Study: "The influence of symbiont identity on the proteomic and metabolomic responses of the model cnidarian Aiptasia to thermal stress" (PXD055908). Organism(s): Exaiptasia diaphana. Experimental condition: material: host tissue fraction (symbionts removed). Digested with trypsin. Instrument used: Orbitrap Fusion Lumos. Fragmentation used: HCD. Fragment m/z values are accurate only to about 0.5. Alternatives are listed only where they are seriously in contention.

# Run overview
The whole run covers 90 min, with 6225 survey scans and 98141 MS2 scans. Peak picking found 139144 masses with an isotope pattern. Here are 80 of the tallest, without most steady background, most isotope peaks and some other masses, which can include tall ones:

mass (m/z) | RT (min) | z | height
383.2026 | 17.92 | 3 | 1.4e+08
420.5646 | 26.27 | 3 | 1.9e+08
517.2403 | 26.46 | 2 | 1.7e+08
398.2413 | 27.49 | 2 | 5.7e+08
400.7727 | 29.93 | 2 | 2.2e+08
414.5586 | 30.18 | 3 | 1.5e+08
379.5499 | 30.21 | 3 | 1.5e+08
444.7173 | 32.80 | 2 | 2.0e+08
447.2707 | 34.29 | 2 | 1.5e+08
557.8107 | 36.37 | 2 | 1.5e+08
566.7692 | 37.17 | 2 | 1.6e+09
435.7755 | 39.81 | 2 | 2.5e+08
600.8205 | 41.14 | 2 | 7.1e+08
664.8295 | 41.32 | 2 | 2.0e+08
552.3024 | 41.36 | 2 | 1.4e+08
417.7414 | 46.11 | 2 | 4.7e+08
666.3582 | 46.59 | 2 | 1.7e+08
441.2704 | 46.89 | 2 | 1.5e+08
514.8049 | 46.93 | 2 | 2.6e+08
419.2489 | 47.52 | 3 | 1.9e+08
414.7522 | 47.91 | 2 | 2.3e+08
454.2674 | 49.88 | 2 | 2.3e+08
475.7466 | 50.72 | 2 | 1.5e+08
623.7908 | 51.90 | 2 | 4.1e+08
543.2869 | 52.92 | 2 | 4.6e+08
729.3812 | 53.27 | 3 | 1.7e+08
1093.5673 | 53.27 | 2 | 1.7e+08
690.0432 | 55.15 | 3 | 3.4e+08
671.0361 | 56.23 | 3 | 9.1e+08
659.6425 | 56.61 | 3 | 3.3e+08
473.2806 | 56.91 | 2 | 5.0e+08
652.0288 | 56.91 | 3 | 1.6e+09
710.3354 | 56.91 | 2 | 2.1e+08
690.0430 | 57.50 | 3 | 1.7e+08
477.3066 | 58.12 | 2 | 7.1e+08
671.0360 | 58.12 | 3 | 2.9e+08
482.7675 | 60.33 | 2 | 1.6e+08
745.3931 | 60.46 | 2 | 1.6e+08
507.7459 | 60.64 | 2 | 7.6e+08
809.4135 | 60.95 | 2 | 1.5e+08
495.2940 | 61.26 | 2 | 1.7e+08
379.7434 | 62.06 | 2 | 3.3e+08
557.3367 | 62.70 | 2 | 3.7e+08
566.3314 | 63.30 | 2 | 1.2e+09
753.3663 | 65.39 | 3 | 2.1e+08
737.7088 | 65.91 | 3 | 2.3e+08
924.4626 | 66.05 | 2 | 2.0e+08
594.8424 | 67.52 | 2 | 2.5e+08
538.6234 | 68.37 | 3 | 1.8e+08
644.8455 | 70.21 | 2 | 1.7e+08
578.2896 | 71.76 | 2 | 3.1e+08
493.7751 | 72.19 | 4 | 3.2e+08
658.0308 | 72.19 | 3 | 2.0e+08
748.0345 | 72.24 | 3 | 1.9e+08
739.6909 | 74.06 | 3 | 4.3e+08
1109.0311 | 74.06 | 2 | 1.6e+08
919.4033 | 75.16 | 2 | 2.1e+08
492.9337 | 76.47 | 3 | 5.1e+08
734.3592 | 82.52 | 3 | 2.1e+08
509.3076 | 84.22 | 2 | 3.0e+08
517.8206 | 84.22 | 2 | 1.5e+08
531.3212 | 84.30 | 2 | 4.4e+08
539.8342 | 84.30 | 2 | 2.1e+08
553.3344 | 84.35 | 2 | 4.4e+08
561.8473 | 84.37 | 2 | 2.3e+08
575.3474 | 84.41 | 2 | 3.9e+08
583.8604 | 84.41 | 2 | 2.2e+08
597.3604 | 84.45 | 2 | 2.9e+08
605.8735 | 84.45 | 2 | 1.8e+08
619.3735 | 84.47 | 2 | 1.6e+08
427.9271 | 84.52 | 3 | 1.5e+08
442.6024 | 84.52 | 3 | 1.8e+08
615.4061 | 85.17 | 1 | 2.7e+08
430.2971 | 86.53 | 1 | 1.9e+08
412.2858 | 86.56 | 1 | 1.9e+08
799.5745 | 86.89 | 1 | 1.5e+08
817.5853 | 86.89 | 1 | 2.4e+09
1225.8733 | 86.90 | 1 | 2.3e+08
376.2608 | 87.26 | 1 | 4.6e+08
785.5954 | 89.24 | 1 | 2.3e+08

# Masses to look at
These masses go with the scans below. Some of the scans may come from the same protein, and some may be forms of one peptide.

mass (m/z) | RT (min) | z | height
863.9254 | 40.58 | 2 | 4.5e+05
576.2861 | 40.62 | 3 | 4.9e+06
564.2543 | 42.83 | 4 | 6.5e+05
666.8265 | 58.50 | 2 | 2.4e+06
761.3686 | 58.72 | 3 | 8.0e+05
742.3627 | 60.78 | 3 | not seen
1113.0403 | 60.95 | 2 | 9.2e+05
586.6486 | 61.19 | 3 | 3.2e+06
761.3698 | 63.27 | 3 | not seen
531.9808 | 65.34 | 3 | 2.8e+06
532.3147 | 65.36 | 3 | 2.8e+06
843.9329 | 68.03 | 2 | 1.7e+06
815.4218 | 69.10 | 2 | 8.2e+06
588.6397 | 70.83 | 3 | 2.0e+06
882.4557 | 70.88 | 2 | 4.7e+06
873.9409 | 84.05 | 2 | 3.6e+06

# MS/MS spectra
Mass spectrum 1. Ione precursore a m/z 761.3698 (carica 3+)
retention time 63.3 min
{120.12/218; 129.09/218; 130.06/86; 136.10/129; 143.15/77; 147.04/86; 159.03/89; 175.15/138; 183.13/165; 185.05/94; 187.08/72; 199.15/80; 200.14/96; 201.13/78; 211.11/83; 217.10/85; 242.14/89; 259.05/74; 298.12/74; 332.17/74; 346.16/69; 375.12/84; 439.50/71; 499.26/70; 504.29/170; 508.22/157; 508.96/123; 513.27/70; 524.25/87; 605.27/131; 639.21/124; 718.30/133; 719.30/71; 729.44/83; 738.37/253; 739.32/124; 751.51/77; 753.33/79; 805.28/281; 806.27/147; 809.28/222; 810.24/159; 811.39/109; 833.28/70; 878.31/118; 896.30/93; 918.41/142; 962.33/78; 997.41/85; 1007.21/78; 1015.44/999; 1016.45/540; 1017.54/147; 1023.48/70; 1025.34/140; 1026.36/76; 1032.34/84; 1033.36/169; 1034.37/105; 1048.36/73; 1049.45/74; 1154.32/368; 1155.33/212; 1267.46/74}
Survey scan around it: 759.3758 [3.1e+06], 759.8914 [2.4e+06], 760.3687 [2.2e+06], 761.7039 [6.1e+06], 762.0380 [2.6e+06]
Fragment matches: 175.15 = y(1), 375.12 = y(3), 504.29 = y(4) or b(9)-18^2+, 508.22 = y(9)^2+, 513.27 = b(9)^2+, 524.25 = b(4), 605.27 = y(5), 639.21 = b(5), 718.30 = y(6), 719.30 = y(6) 13C, 738.37 = b(6), 805.28 = y(7), 806.27 = y(7) 13C, 809.28 = b(7), 878.31 = b(8)-18, 896.30 = b(8), 918.41 = y(8), 997.41 = a(9) or y(9)-18, 1015.44 = y(9), 1016.45 = y(9) 13C, 1025.34 = b(9), 1026.36 = b(9) 13C, 1154.32 = b(10), 1155.33 = b(10) 13C, 1267.46 = b(11)
Possible peptides:
  NTH(cam)NDVASEEIPLSLTEAER, probability 0.65
Source protein: Spectrin beta chain (A0A913X4F3), if the peptide is right

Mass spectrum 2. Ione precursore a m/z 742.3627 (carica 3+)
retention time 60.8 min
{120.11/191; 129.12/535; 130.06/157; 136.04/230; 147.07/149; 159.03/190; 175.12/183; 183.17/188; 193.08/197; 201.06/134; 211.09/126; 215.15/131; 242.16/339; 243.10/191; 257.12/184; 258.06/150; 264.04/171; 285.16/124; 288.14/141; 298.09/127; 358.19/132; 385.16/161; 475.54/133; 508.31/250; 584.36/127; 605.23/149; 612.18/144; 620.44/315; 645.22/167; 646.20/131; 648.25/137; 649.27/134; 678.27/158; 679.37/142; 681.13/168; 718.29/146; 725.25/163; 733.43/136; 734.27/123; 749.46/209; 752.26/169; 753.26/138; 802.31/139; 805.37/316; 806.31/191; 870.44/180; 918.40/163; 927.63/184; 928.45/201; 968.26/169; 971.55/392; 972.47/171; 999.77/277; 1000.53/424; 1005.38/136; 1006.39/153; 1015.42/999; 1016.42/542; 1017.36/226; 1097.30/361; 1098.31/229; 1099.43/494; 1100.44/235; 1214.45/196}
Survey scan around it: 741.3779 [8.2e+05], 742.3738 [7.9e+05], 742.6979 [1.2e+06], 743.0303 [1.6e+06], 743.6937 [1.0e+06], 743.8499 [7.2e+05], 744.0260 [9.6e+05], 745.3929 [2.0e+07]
Fragment matches: 175.12 = y(1), 508.31 = y(9)^2+, 605.23 = y(5), 620.44 = y(11)-18^2+, 645.22 = b(12)-18^2+, 681.13 = b(6), 718.29 = y(6), 752.26 = b(7), 805.37 = y(7), 806.31 = y(7) 13C, 918.40 = y(8), 968.26 = b(9), 1005.38 = y(18)^2+, 1015.42 = y(9), 1016.42 = y(9) 13C, 1097.30 = b(10), 1098.31 = b(10) 13C
Possible peptides:
  NTHNDVASEEIPLSLTEAER, probability 0.99
Source protein: Spectrin beta chain (A0A913X4F3)

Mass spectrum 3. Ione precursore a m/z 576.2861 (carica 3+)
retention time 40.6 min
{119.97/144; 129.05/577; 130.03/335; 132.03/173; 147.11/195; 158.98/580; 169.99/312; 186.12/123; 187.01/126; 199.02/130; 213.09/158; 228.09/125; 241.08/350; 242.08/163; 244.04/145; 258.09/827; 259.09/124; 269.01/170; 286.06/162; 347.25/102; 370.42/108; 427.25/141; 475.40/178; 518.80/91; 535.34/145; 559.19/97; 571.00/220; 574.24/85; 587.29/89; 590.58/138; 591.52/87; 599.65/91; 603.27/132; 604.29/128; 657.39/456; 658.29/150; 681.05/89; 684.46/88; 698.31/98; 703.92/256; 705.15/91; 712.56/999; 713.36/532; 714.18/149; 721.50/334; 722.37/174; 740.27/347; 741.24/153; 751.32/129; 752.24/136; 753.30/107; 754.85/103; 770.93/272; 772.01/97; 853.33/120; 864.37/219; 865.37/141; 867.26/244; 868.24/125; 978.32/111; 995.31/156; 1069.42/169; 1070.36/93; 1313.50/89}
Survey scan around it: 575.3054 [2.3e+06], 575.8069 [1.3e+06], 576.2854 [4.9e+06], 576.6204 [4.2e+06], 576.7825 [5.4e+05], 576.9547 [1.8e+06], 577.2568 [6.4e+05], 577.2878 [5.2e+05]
Fragment matches: 129.05 = y(1)-18, 147.11 = y(1), 158.98 = imm W, 258.09 = a(2), 286.06 = b(2), 347.25 = y(3), 427.25 = y(7)^2+, 475.40 = y(4) or y(12)-18^3+, 535.34 = y(9)^2+, 599.65 = y(10)^2+, 603.27 = y(5), 657.39 = y(11)^2+, 721.50 = y(12)^2+, 740.27 = y(6), 741.24 = y(6) 13C, 770.93 = y(13)^2+, 853.33 = y(7), 1069.42 = y(9), 1070.36 = y(9) 13C, 1313.50 = y(11)
Possible peptides:
  WVQDESELHQQSLK, probability 0.99
Source protein: Spectrin beta chain (A0A913X4F3)

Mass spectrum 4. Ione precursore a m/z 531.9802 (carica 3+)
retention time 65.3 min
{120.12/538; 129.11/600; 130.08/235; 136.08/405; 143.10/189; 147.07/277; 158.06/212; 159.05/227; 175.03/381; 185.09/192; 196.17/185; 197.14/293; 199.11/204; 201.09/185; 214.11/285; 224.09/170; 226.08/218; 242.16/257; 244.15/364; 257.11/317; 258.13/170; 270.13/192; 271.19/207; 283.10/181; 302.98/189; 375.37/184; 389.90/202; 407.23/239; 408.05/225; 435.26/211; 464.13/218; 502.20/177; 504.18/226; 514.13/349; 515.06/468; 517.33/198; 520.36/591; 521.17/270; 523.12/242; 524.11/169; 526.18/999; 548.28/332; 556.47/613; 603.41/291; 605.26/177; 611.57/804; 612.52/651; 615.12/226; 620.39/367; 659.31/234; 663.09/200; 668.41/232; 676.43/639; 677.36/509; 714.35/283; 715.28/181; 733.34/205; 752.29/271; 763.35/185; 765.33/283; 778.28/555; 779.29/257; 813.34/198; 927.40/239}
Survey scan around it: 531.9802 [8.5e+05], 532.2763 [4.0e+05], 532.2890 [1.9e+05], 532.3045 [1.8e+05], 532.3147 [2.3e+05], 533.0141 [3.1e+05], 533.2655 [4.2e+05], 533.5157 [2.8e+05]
Fragment matches: 120.12 = imm F, 158.06 = y(1)-17, 175.03 = y(1), 214.11 = a(2), 224.09 = b(2)-18, 242.16 = b(2), 270.13 = y(2)-18, 407.23 = y(6)^2+, 435.26 = y(3), 464.13 = y(7)^2+, 526.18 = precursor-18^3+, 548.28 = y(4), 556.47 = y(9)^2+, 620.39 = y(10)^2+, 659.31 = y(5)-17, 676.43 = y(5), 733.34 = y(12)^2+, 813.34 = y(6), 927.40 = y(7)
Possible peptides:
  QLIQALNHQLFIR, probability 0.99
Source protein: Spectrin beta chain (A0A913X4F3)

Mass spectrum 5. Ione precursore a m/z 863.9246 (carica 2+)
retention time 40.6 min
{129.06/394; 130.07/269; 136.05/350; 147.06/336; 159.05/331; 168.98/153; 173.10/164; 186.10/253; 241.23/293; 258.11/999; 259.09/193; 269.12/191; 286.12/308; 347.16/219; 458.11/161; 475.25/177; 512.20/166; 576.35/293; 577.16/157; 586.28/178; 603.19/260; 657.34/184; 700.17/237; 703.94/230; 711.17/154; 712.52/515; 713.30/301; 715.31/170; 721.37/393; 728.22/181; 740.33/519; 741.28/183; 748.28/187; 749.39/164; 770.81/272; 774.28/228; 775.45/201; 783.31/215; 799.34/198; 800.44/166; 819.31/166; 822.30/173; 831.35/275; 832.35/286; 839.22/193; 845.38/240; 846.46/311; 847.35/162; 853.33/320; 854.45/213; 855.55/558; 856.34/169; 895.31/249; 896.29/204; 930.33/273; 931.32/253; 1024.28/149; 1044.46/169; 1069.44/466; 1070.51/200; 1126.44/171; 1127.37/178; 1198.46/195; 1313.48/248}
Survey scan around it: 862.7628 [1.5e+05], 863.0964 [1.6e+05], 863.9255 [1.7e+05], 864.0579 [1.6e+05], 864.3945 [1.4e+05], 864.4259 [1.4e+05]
The same neutral mass as scan 3, at another charge and at about the same time. The peaks in common include scan 3's y(5), y(6), y(7), y(9), y(11), y(11)^2+, y(12)^2+ and y(13)^2+.
Fragment matches: 129.06 = y(1)-18, 147.06 = y(1), 258.11 = a(2), 286.12 = b(2), 347.16 = y(3), 475.25 = y(4), 512.20 = b(4)-17, 586.28 = y(5)-17, 603.19 = y(5), 657.34 = y(11)^2+, 721.37 = y(12)^2+, 728.22 = b(6)-17, 740.33 = y(6), 741.28 = y(6) 13C, 770.81 = y(13)^2+, 853.33 = y(7), 854.45 = y(7) 13C, 1069.44 = y(9), 1070.51 = y(9) 13C, 1198.46 = y(10), 1313.48 = y(11)
Possible peptides:
  WVQDESELHQQSLK, probability 0.99
Source protein: Spectrin beta chain (A0A913X4F3)

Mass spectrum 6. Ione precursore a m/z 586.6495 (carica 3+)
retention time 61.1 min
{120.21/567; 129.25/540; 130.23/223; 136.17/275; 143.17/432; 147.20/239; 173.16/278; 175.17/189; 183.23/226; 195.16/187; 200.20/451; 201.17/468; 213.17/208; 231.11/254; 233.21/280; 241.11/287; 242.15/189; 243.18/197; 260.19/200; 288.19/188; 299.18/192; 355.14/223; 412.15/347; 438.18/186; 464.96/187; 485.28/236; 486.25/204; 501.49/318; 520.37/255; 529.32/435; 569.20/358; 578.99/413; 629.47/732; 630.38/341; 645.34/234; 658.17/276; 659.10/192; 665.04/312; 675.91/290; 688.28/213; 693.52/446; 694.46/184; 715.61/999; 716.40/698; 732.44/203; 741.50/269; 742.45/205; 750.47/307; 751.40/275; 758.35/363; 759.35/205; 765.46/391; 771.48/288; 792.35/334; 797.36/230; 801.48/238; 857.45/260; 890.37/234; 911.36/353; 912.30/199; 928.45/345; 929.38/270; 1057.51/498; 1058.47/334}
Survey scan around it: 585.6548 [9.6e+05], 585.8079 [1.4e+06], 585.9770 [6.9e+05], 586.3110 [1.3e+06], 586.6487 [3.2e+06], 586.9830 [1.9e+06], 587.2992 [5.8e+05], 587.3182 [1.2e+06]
Fragment matches: 147.20 = y(1), 231.11 = a(2), 241.11 = b(2)-18, 355.14 = b(3)-18, 464.96 = y(8)^2+, 501.49 = y(4), 520.37 = y(9)-18^2+, 529.32 = y(9)^2+, 578.99 = y(10)^2+, 629.47 = y(11)^2+ or b(12)^2+, 665.04 = y(12)^2+, 693.52 = y(13)^2+, 741.50 = y(14)-18^2+ or y(6)-17, 750.47 = y(14)^2+, 758.35 = y(6), 759.35 = y(6) 13C, 797.36 = b(15)-18^2+, 857.45 = y(7), 928.45 = y(8), 1057.51 = y(9), 1058.47 = y(9) 13C
Possible peptides:
  EENGATVEAVQELIKK, probability 0.99
Source protein: Spectrin beta chain (A0A913X4F3)

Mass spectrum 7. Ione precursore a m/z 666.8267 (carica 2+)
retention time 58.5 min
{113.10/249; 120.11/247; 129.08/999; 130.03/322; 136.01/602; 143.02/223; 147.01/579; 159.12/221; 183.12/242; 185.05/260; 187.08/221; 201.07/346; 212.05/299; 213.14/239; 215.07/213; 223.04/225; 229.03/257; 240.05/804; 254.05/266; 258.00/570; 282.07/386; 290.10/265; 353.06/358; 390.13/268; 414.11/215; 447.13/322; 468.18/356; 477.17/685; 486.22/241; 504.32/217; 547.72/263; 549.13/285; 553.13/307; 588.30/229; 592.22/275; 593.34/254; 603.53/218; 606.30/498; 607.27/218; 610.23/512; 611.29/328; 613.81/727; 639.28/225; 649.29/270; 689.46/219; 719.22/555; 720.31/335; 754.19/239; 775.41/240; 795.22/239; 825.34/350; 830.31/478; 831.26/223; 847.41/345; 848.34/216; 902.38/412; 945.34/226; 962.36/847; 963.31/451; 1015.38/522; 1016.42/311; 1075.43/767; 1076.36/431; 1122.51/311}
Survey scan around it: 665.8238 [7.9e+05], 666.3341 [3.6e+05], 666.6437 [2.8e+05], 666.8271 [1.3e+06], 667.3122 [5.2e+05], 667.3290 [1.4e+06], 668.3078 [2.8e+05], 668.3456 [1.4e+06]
Fragment matches: 129.08 = y(1)-18, 147.01 = y(1), 159.12 = imm W, 240.05 = b(2)-18, 258.00 = b(2), 353.06 = b(3)-18, 390.13 = y(3), 468.18 = b(4)-18, 477.17 = y(4), 486.22 = b(4), 606.30 = y(5), 607.27 = y(5) 13C, 719.22 = y(6), 720.31 = y(6) 13C, 847.41 = y(7), 848.34 = y(7) 13C, 945.34 = y(8)-17, 962.36 = y(8), 963.31 = y(8) 13C, 1075.43 = y(9), 1076.36 = y(9) 13C
Possible peptides:
  EQLDQLESGWK, probability 0.99
Source protein: Spectrin beta chain (A0A913X4F3)

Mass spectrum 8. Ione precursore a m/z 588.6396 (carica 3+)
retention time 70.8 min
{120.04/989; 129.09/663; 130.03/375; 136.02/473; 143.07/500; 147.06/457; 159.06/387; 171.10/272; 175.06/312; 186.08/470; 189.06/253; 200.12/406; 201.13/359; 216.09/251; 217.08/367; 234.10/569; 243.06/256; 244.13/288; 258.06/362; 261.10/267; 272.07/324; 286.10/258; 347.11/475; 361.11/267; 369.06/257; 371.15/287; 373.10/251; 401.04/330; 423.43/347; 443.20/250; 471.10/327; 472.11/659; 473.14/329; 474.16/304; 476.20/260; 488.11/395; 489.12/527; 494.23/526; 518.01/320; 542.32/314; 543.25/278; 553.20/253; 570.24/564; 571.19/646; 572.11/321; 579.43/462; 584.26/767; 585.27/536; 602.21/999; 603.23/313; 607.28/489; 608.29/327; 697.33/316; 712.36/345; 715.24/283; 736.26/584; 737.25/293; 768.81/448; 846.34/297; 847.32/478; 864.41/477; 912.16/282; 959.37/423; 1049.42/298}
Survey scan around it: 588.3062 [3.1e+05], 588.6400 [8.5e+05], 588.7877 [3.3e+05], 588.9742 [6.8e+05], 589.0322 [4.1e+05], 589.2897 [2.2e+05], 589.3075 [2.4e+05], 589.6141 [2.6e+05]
Fragment matches: 120.04 = imm F, 147.06 = y(1), 216.09 = y(2)-18, 234.10 = y(2), 261.10 = a(2), 347.11 = y(3), 471.10 = b(4)-18, 476.20 = y(4)-18, 489.12 = b(4), 494.23 = y(4), 579.43 = b(10)^2+, 602.21 = b(5), 603.23 = b(5) 13C, 607.28 = y(5), 715.24 = b(6), 736.26 = y(6), 737.25 = y(6) 13C, 864.41 = y(7), 1049.42 = y(9)
Possible peptides:
  QC(cam)EALLGQQELFLSK, probability 0.99
Source protein: Spectrin beta chain (A0A913X4F3)

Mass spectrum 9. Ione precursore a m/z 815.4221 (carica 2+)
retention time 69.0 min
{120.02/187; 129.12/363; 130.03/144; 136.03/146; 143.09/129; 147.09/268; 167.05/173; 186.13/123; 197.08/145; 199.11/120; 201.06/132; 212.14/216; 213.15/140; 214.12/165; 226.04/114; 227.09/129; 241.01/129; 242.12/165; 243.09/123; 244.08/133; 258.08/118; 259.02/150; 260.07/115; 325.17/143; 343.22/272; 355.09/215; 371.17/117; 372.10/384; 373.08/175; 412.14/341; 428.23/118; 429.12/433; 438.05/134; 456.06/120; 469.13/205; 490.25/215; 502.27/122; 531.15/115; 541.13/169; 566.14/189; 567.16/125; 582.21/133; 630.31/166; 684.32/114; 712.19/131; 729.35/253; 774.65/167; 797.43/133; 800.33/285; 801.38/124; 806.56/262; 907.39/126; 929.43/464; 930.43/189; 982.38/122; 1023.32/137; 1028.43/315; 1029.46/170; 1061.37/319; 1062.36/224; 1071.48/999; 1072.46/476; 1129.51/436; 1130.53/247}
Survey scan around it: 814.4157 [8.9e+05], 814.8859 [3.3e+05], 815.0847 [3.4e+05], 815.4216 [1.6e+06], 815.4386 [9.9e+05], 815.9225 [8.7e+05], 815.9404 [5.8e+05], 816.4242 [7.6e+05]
Compared with scan 6, this peptide measures about 128.10 Da lighter. Shared peaks include scan 6's y(1). Moved by the same mass: that scan's y(6) to 630.31 (y(5) here), y(7) to 729.35 (y(6) here), y(8) to 800.33 (y(7) here), y(9) to 929.43 (y(8) here).
Fragment matches: 129.12 = y(1)-18, 147.09 = y(1), 241.01 = b(2)-18, 242.12 = y(2)-18, 259.02 = b(2), 355.09 = b(3)-18 or y(3)-18, 373.08 = b(3) or y(3), 412.14 = b(4)-18, 502.27 = y(4), 630.31 = y(5), 729.35 = y(6), 800.33 = y(7), 801.38 = y(7) 13C, 806.56 = precursor-18^2+, 929.43 = y(8), 930.43 = y(8) 13C, 982.38 = b(10)-18, 1028.43 = y(9), 1029.46 = y(9) 13C, 1129.51 = y(10), 1130.53 = y(10) 13C
Possible peptides:
  EENGATVEAVQELIK, probability 0.95
Source protein: Spectrin beta chain (A0A913X4F3)

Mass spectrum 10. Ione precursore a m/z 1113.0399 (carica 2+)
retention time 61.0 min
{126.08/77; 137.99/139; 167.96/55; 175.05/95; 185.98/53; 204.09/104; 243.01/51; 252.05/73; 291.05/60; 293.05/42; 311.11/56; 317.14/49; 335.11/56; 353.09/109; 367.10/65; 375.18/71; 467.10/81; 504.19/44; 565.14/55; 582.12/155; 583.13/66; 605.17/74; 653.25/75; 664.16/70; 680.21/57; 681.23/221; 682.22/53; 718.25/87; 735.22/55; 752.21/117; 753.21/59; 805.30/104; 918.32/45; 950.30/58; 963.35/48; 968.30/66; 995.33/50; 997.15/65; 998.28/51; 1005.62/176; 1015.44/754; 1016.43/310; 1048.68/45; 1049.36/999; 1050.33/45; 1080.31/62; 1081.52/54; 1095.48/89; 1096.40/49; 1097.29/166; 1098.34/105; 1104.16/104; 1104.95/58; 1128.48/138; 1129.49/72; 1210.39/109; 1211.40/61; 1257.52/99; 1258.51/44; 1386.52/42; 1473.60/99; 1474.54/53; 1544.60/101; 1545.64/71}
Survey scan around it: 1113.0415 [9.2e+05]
Same neutral mass as scan 2, at another charge and at about the same time. The peaks in common include scan 2's b(10), y(1), y(5), y(6), y(7), y(8), y(9) and y(18)^2+.
Fragment matches: 175.05 = y(1), 335.11 = b(3)-18, 353.09 = b(3), 375.18 = y(3), 467.10 = b(4), 504.19 = y(4), 565.14 = b(5)-17, 582.12 = b(5), 583.13 = b(5) 13C, 605.17 = y(5), 653.25 = a(6), 664.16 = b(6)-17, 681.23 = b(6), 682.22 = b(6) 13C, 718.25 = y(6), 735.22 = b(7)-17, 752.21 = b(7), 753.21 = b(7) 13C, 805.30 = y(7), 918.32 = y(8), 950.30 = b(9)-18, 968.30 = b(9), 1005.62 = y(18)^2+, 1015.44 = y(9), 1016.43 = y(9) 13C, 1080.31 = b(10)-17, 1097.29 = b(10), 1098.34 = b(10) 13C, 1104.16 = precursor-18^2+, 1128.48 = y(10), 1129.49 = y(10) 13C, 1210.39 = b(11), 1211.40 = b(11) 13C, 1257.52 = y(11), 1258.51 = y(11) 13C, 1386.52 = y(12), 1473.60 = y(13), 1474.54 = y(13) 13C, 1544.60 = y(14), 1545.64 = y(14) 13C
Possible peptides:
  NTHNDVASEEIPLSLTEAER, probability 0.99
Source protein: Spectrin beta chain (A0A913X4F3)

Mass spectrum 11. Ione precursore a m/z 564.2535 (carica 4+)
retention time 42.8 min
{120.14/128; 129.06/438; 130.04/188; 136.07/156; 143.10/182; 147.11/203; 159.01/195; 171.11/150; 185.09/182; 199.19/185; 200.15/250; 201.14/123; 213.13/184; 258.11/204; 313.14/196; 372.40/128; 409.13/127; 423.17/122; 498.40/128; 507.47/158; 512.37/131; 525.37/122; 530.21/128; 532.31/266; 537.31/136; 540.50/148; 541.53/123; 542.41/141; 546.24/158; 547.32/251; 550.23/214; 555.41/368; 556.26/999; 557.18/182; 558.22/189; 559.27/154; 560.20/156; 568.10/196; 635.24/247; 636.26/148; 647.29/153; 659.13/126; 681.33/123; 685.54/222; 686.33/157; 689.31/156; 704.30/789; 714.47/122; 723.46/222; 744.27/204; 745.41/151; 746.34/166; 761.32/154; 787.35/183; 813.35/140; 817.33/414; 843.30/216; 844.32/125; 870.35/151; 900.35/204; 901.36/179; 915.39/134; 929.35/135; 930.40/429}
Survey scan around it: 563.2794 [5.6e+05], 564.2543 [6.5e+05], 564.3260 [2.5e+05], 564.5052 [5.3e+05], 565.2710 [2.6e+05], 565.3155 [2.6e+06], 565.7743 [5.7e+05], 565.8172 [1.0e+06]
Fragment matches: 120.14 = imm F, 129.06 = y(1)-18, 147.11 = y(1), 159.01 = a(1), 258.11 = y(2)-18, 423.17 = y(3), 550.23 = b(4)-18, 568.10 = b(4), 635.24 = y(5), 681.33 = b(5), 723.46 = y(12)^2+, 746.34 = b(12)^2+ or y(6)-17, 787.35 = y(13)^2+, 900.35 = y(7)
Possible peptides:
  E(cam)HEDIKDDIDSHQPDFEK, probability 0.25
  (cam)-EHEDIKDDIDSHQPDFEK, probability 0.20
  EH(cam)EDIKDDIDSHQPDFEK, probability 0.15
  EHE(cam)DIKDDIDSHQPDFEK, probability 0.05
Source protein: Spectrin beta chain (A0A913X4F3), if the peptide is right

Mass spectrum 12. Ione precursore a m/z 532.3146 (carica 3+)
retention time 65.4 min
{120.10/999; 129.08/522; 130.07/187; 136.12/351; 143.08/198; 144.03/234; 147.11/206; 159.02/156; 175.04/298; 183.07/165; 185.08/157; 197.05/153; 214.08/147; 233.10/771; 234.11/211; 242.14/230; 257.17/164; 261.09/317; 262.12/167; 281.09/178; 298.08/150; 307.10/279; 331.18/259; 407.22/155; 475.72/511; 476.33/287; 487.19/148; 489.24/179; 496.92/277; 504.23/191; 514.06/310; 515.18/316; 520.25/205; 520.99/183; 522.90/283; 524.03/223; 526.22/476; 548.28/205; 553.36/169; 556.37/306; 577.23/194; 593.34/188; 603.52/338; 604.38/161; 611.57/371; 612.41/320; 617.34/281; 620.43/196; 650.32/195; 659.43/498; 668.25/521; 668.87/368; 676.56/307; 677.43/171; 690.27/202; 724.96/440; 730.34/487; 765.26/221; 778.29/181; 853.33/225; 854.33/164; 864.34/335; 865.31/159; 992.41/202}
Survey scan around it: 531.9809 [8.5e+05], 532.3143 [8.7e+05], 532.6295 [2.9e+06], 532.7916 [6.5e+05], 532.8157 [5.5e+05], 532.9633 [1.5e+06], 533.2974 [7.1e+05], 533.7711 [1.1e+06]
Fragment matches: 120.10 = imm F, 175.04 = y(1), 214.08 = a(2), 242.14 = b(2), 407.22 = y(6)^2+, 520.99 = y(8)^2+, 526.22 = precursor-18^3+, 548.28 = y(4), 556.37 = y(9)^2+, 620.43 = y(10)^2+, 676.56 = y(5), 677.43 = y(5) 13C
Possible peptides:
  QLIQALNHQLFIR isolated at M+1, probability 0.99
Source protein: Spectrin beta chain (A0A913X4F3)

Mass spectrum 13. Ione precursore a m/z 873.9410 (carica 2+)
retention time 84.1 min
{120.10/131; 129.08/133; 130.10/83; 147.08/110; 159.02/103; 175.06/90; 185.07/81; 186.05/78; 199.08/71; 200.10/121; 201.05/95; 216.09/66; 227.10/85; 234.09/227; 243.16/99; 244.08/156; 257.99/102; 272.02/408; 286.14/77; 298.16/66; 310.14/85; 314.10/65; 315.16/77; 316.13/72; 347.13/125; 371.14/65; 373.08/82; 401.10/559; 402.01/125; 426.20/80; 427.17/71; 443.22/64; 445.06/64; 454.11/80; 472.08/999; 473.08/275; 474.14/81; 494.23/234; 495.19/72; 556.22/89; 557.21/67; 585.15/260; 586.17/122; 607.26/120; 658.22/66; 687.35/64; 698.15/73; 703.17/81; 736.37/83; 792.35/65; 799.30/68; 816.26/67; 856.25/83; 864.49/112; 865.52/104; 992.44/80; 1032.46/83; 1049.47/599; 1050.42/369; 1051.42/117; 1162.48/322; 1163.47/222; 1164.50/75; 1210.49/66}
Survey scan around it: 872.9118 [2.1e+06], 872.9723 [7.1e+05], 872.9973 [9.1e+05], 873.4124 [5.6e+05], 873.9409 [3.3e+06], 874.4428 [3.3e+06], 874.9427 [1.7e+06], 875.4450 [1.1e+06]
Against scan 8, the neutral mass is about 17.03 Da lighter. Recurring here: scan 8's y(1), y(2), y(3), y(4), y(5), y(6), y(7) and y(9). Shifted by that mass: that scan's b(4) to 472.08, b(5) to 585.15, b(6) to 698.15.
Fragment matches: 120.10 = imm F, 129.08 = y(1)-18, 147.08 = y(1), 216.09 = y(2)-18, 234.09 = y(2), 244.08 = a(2), 272.02 = b(2), 347.13 = y(3), 373.08 = a(3), 401.10 = b(3), 402.01 = b(3) 13C, 454.11 = b(4)-18, 472.08 = b(4), 473.08 = b(4) 13C, 494.23 = y(4), 495.19 = y(4) 13C, 585.15 = b(5), 586.17 = b(5) 13C, 607.26 = y(5), 698.15 = b(6), 736.37 = y(6), 864.49 = y(7), 992.44 = y(8), 1032.46 = y(9)-17, 1049.47 = y(9), 1050.42 = y(9) 13C, 1162.48 = y(10), 1163.47 = y(10) 13C
Possible peptides:
  (pyro)-QC(cam)EALLGQQELFLSK, probability 0.99
Source protein: Spectrin beta chain (A0A913X4F3)

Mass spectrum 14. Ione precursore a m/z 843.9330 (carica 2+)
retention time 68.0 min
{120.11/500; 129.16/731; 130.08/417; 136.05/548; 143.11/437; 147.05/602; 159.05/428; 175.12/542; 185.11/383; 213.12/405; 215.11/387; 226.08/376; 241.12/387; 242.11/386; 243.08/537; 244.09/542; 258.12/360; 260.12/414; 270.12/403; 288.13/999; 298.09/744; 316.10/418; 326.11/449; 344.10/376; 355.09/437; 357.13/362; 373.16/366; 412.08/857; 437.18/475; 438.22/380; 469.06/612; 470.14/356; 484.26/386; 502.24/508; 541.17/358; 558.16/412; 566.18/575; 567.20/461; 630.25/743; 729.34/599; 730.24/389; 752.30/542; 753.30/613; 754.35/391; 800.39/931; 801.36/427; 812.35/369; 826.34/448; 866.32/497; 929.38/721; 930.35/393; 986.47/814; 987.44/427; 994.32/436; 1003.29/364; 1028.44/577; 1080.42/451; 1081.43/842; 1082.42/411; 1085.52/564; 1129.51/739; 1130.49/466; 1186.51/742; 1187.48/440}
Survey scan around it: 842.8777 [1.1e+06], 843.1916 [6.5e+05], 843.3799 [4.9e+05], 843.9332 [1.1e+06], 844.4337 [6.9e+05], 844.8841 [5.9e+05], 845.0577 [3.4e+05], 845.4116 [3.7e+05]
Fragment matches: 147.05 = y(1), 159.05 = a(1), 260.12 = y(2), 316.10 = b(2), 373.16 = y(3), 412.08 = b(3)-18, 469.06 = b(4)-18, 502.24 = y(4), 558.16 = b(5), 630.25 = y(5), 729.34 = y(6), 800.39 = y(7), 801.36 = y(7) 13C, 929.38 = y(8), 930.35 = y(8) 13C, 1028.44 = y(9), 1129.51 = y(10), 1130.49 = y(10) 13C
Possible peptides:
  E(cam)ENGATVEAVQELIK, probability 0.40
  EE(cam)NGATVEAVQELIK, probability 0.25
  (cam)-EENGATVEAVQELIK, probability 0.05
Source protein: Spectrin beta chain (A0A913X4F3), if the peptide is right

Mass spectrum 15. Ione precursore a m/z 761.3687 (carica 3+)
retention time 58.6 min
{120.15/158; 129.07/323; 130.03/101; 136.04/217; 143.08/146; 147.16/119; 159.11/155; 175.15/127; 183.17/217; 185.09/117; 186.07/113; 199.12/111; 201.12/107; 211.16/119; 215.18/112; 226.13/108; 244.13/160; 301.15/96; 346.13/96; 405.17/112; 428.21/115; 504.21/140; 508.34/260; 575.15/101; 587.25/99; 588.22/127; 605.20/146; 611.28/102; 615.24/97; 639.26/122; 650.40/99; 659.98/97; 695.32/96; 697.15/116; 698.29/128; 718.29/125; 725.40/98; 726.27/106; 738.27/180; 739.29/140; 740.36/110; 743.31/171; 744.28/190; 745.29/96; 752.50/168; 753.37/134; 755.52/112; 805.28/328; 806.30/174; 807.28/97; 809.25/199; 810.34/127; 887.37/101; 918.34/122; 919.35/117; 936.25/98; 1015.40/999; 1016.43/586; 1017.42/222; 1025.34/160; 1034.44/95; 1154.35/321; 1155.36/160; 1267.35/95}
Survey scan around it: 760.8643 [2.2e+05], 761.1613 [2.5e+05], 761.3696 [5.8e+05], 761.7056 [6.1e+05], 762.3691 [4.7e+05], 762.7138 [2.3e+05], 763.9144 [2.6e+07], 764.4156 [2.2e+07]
Compared with scan 2, this peptide measures about 57.02 Da heavier. Recurring here: scan 2's y(1), y(5), y(6), y(7), y(8), y(9) and y(9)^2+. Moved by the same mass: that scan's b(6) to 738.27, b(7) to 809.25, b(9) to 1025.34, b(10) to 1154.35.
Fragment matches: 175.15 = y(1), 405.17 = b(7)^2+, 504.21 = y(4), 508.34 = y(9)^2+, 588.22 = y(5)-17, 605.20 = y(5), 639.26 = b(5), 718.29 = y(6), 738.27 = b(6), 755.52 = precursor-18^3+, 805.28 = y(7), 806.30 = y(7) 13C, 809.25 = b(7), 810.34 = b(7) 13C, 918.34 = y(8), 1015.40 = y(9), 1016.43 = y(9) 13C, 1025.34 = b(9), 1034.44 = y(18)^2+, 1154.35 = b(10), 1155.36 = b(10) 13C
Possible peptides:
  NTH(cam)NDVASEEIPLSLTEAER, probability 0.50
  NTHND(cam)VASEEIPLSLTEAER, probability 0.20
Source protein: Spectrin beta chain (A0A913X4F3), if the peptide is right

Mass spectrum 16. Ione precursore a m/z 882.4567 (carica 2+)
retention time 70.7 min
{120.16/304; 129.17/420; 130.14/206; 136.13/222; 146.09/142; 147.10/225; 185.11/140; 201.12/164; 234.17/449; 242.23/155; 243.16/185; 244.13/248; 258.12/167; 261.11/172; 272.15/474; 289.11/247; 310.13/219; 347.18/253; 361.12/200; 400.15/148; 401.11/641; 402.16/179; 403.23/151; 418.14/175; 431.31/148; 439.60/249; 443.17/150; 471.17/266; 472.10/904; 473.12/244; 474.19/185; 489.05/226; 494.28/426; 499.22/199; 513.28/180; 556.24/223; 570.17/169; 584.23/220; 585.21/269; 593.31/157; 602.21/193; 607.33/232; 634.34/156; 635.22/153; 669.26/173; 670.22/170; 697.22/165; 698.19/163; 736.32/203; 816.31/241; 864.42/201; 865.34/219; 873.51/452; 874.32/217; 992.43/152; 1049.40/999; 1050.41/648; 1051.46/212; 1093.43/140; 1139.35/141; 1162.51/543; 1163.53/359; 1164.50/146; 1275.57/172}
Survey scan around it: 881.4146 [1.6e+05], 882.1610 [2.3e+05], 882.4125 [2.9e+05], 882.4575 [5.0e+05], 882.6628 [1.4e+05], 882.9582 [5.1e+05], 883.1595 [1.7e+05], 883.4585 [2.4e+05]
Same neutral mass as scan 8, in a different charge state and at about the same time. Recurring here: scan 8's y(1), y(2), y(3), y(4), y(5), y(6), y(7) and y(9).
Fragment matches: 120.16 = imm F, 129.17 = y(1)-18, 147.10 = y(1), 234.17 = y(2), 261.11 = a(2), 272.15 = b(2)-17, 289.11 = b(2), 347.18 = y(3), 400.15 = b(3)-18, 401.11 = b(3)-17, 402.16 = b(3)-17 13C, 418.14 = b(3), 471.17 = b(4)-18, 472.10 = b(4)-17, 473.12 = b(4)-17 13C, 489.05 = b(4), 494.28 = y(4), 584.23 = b(5)-18, 585.21 = b(5)-17, 602.21 = b(5), 607.33 = y(5), 697.22 = b(6)-18, 736.32 = y(6), 864.42 = y(7), 873.51 = precursor-18^2+, 992.43 = y(8), 1049.40 = y(9), 1050.41 = y(9) 13C, 1139.35 = b(10)-18, 1162.51 = y(10), 1163.53 = y(10) 13C, 1275.57 = y(11)
Possible peptides:
  QC(cam)EALLGQQELFLSK, probability 0.99
Source protein: Spectrin beta chain (A0A913X4F3)

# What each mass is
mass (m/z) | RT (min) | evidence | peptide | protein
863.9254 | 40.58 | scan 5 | WVQDESELHQQSLK | Spectrin beta chain (A0A913X4F3)
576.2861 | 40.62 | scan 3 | WVQDESELHQQSLK | Spectrin beta chain (A0A913X4F3)
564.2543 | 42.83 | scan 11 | E(cam)HEDIKDDIDSHQPDFEK (only a guess) | Spectrin beta chain (A0A913X4F3), if the peptide is right
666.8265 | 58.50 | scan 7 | EQLDQLESGWK | Spectrin beta chain (A0A913X4F3)
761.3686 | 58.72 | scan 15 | NTH(cam)NDVASEEIPLSLTEAER (uncertain) | Spectrin beta chain (A0A913X4F3), if the peptide is right
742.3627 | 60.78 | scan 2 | NTHNDVASEEIPLSLTEAER | Spectrin beta chain (A0A913X4F3)
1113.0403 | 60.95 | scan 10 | NTHNDVASEEIPLSLTEAER | Spectrin beta chain (A0A913X4F3)
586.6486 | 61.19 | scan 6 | EENGATVEAVQELIKK | Spectrin beta chain (A0A913X4F3)
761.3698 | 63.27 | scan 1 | NTH(cam)NDVASEEIPLSLTEAER (uncertain) | Spectrin beta chain (A0A913X4F3), if the peptide is right
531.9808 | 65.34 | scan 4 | QLIQALNHQLFIR | Spectrin beta chain (A0A913X4F3)
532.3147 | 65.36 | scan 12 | QLIQALNHQLFIR isolated at M+1 | Spectrin beta chain (A0A913X4F3)
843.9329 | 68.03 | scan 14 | E(cam)ENGATVEAVQELIK (only a guess) | Spectrin beta chain (A0A913X4F3), if the peptide is right
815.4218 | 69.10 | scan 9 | EENGATVEAVQELIK | Spectrin beta chain (A0A913X4F3)
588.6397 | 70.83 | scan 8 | QC(cam)EALLGQQELFLSK | Spectrin beta chain (A0A913X4F3)
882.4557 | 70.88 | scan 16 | QC(cam)EALLGQQELFLSK | Spectrin beta chain (A0A913X4F3)
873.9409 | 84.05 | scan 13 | (pyro)-QC(cam)EALLGQQELFLSK | Spectrin beta chain (A0A913X4F3)

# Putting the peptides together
- Scans 2, 3, 4, 5, 6, 7, 8, 9, 10, 12, 13 and 16: 7 peptides of Spectrin beta chain (A0A913X4F3). These scans cover residues 1125-1144, 1173-1197, 1209-1221 and 1225-1255 of its 2353 residues. Scans 1, 11, 14 and 15 may belong here too.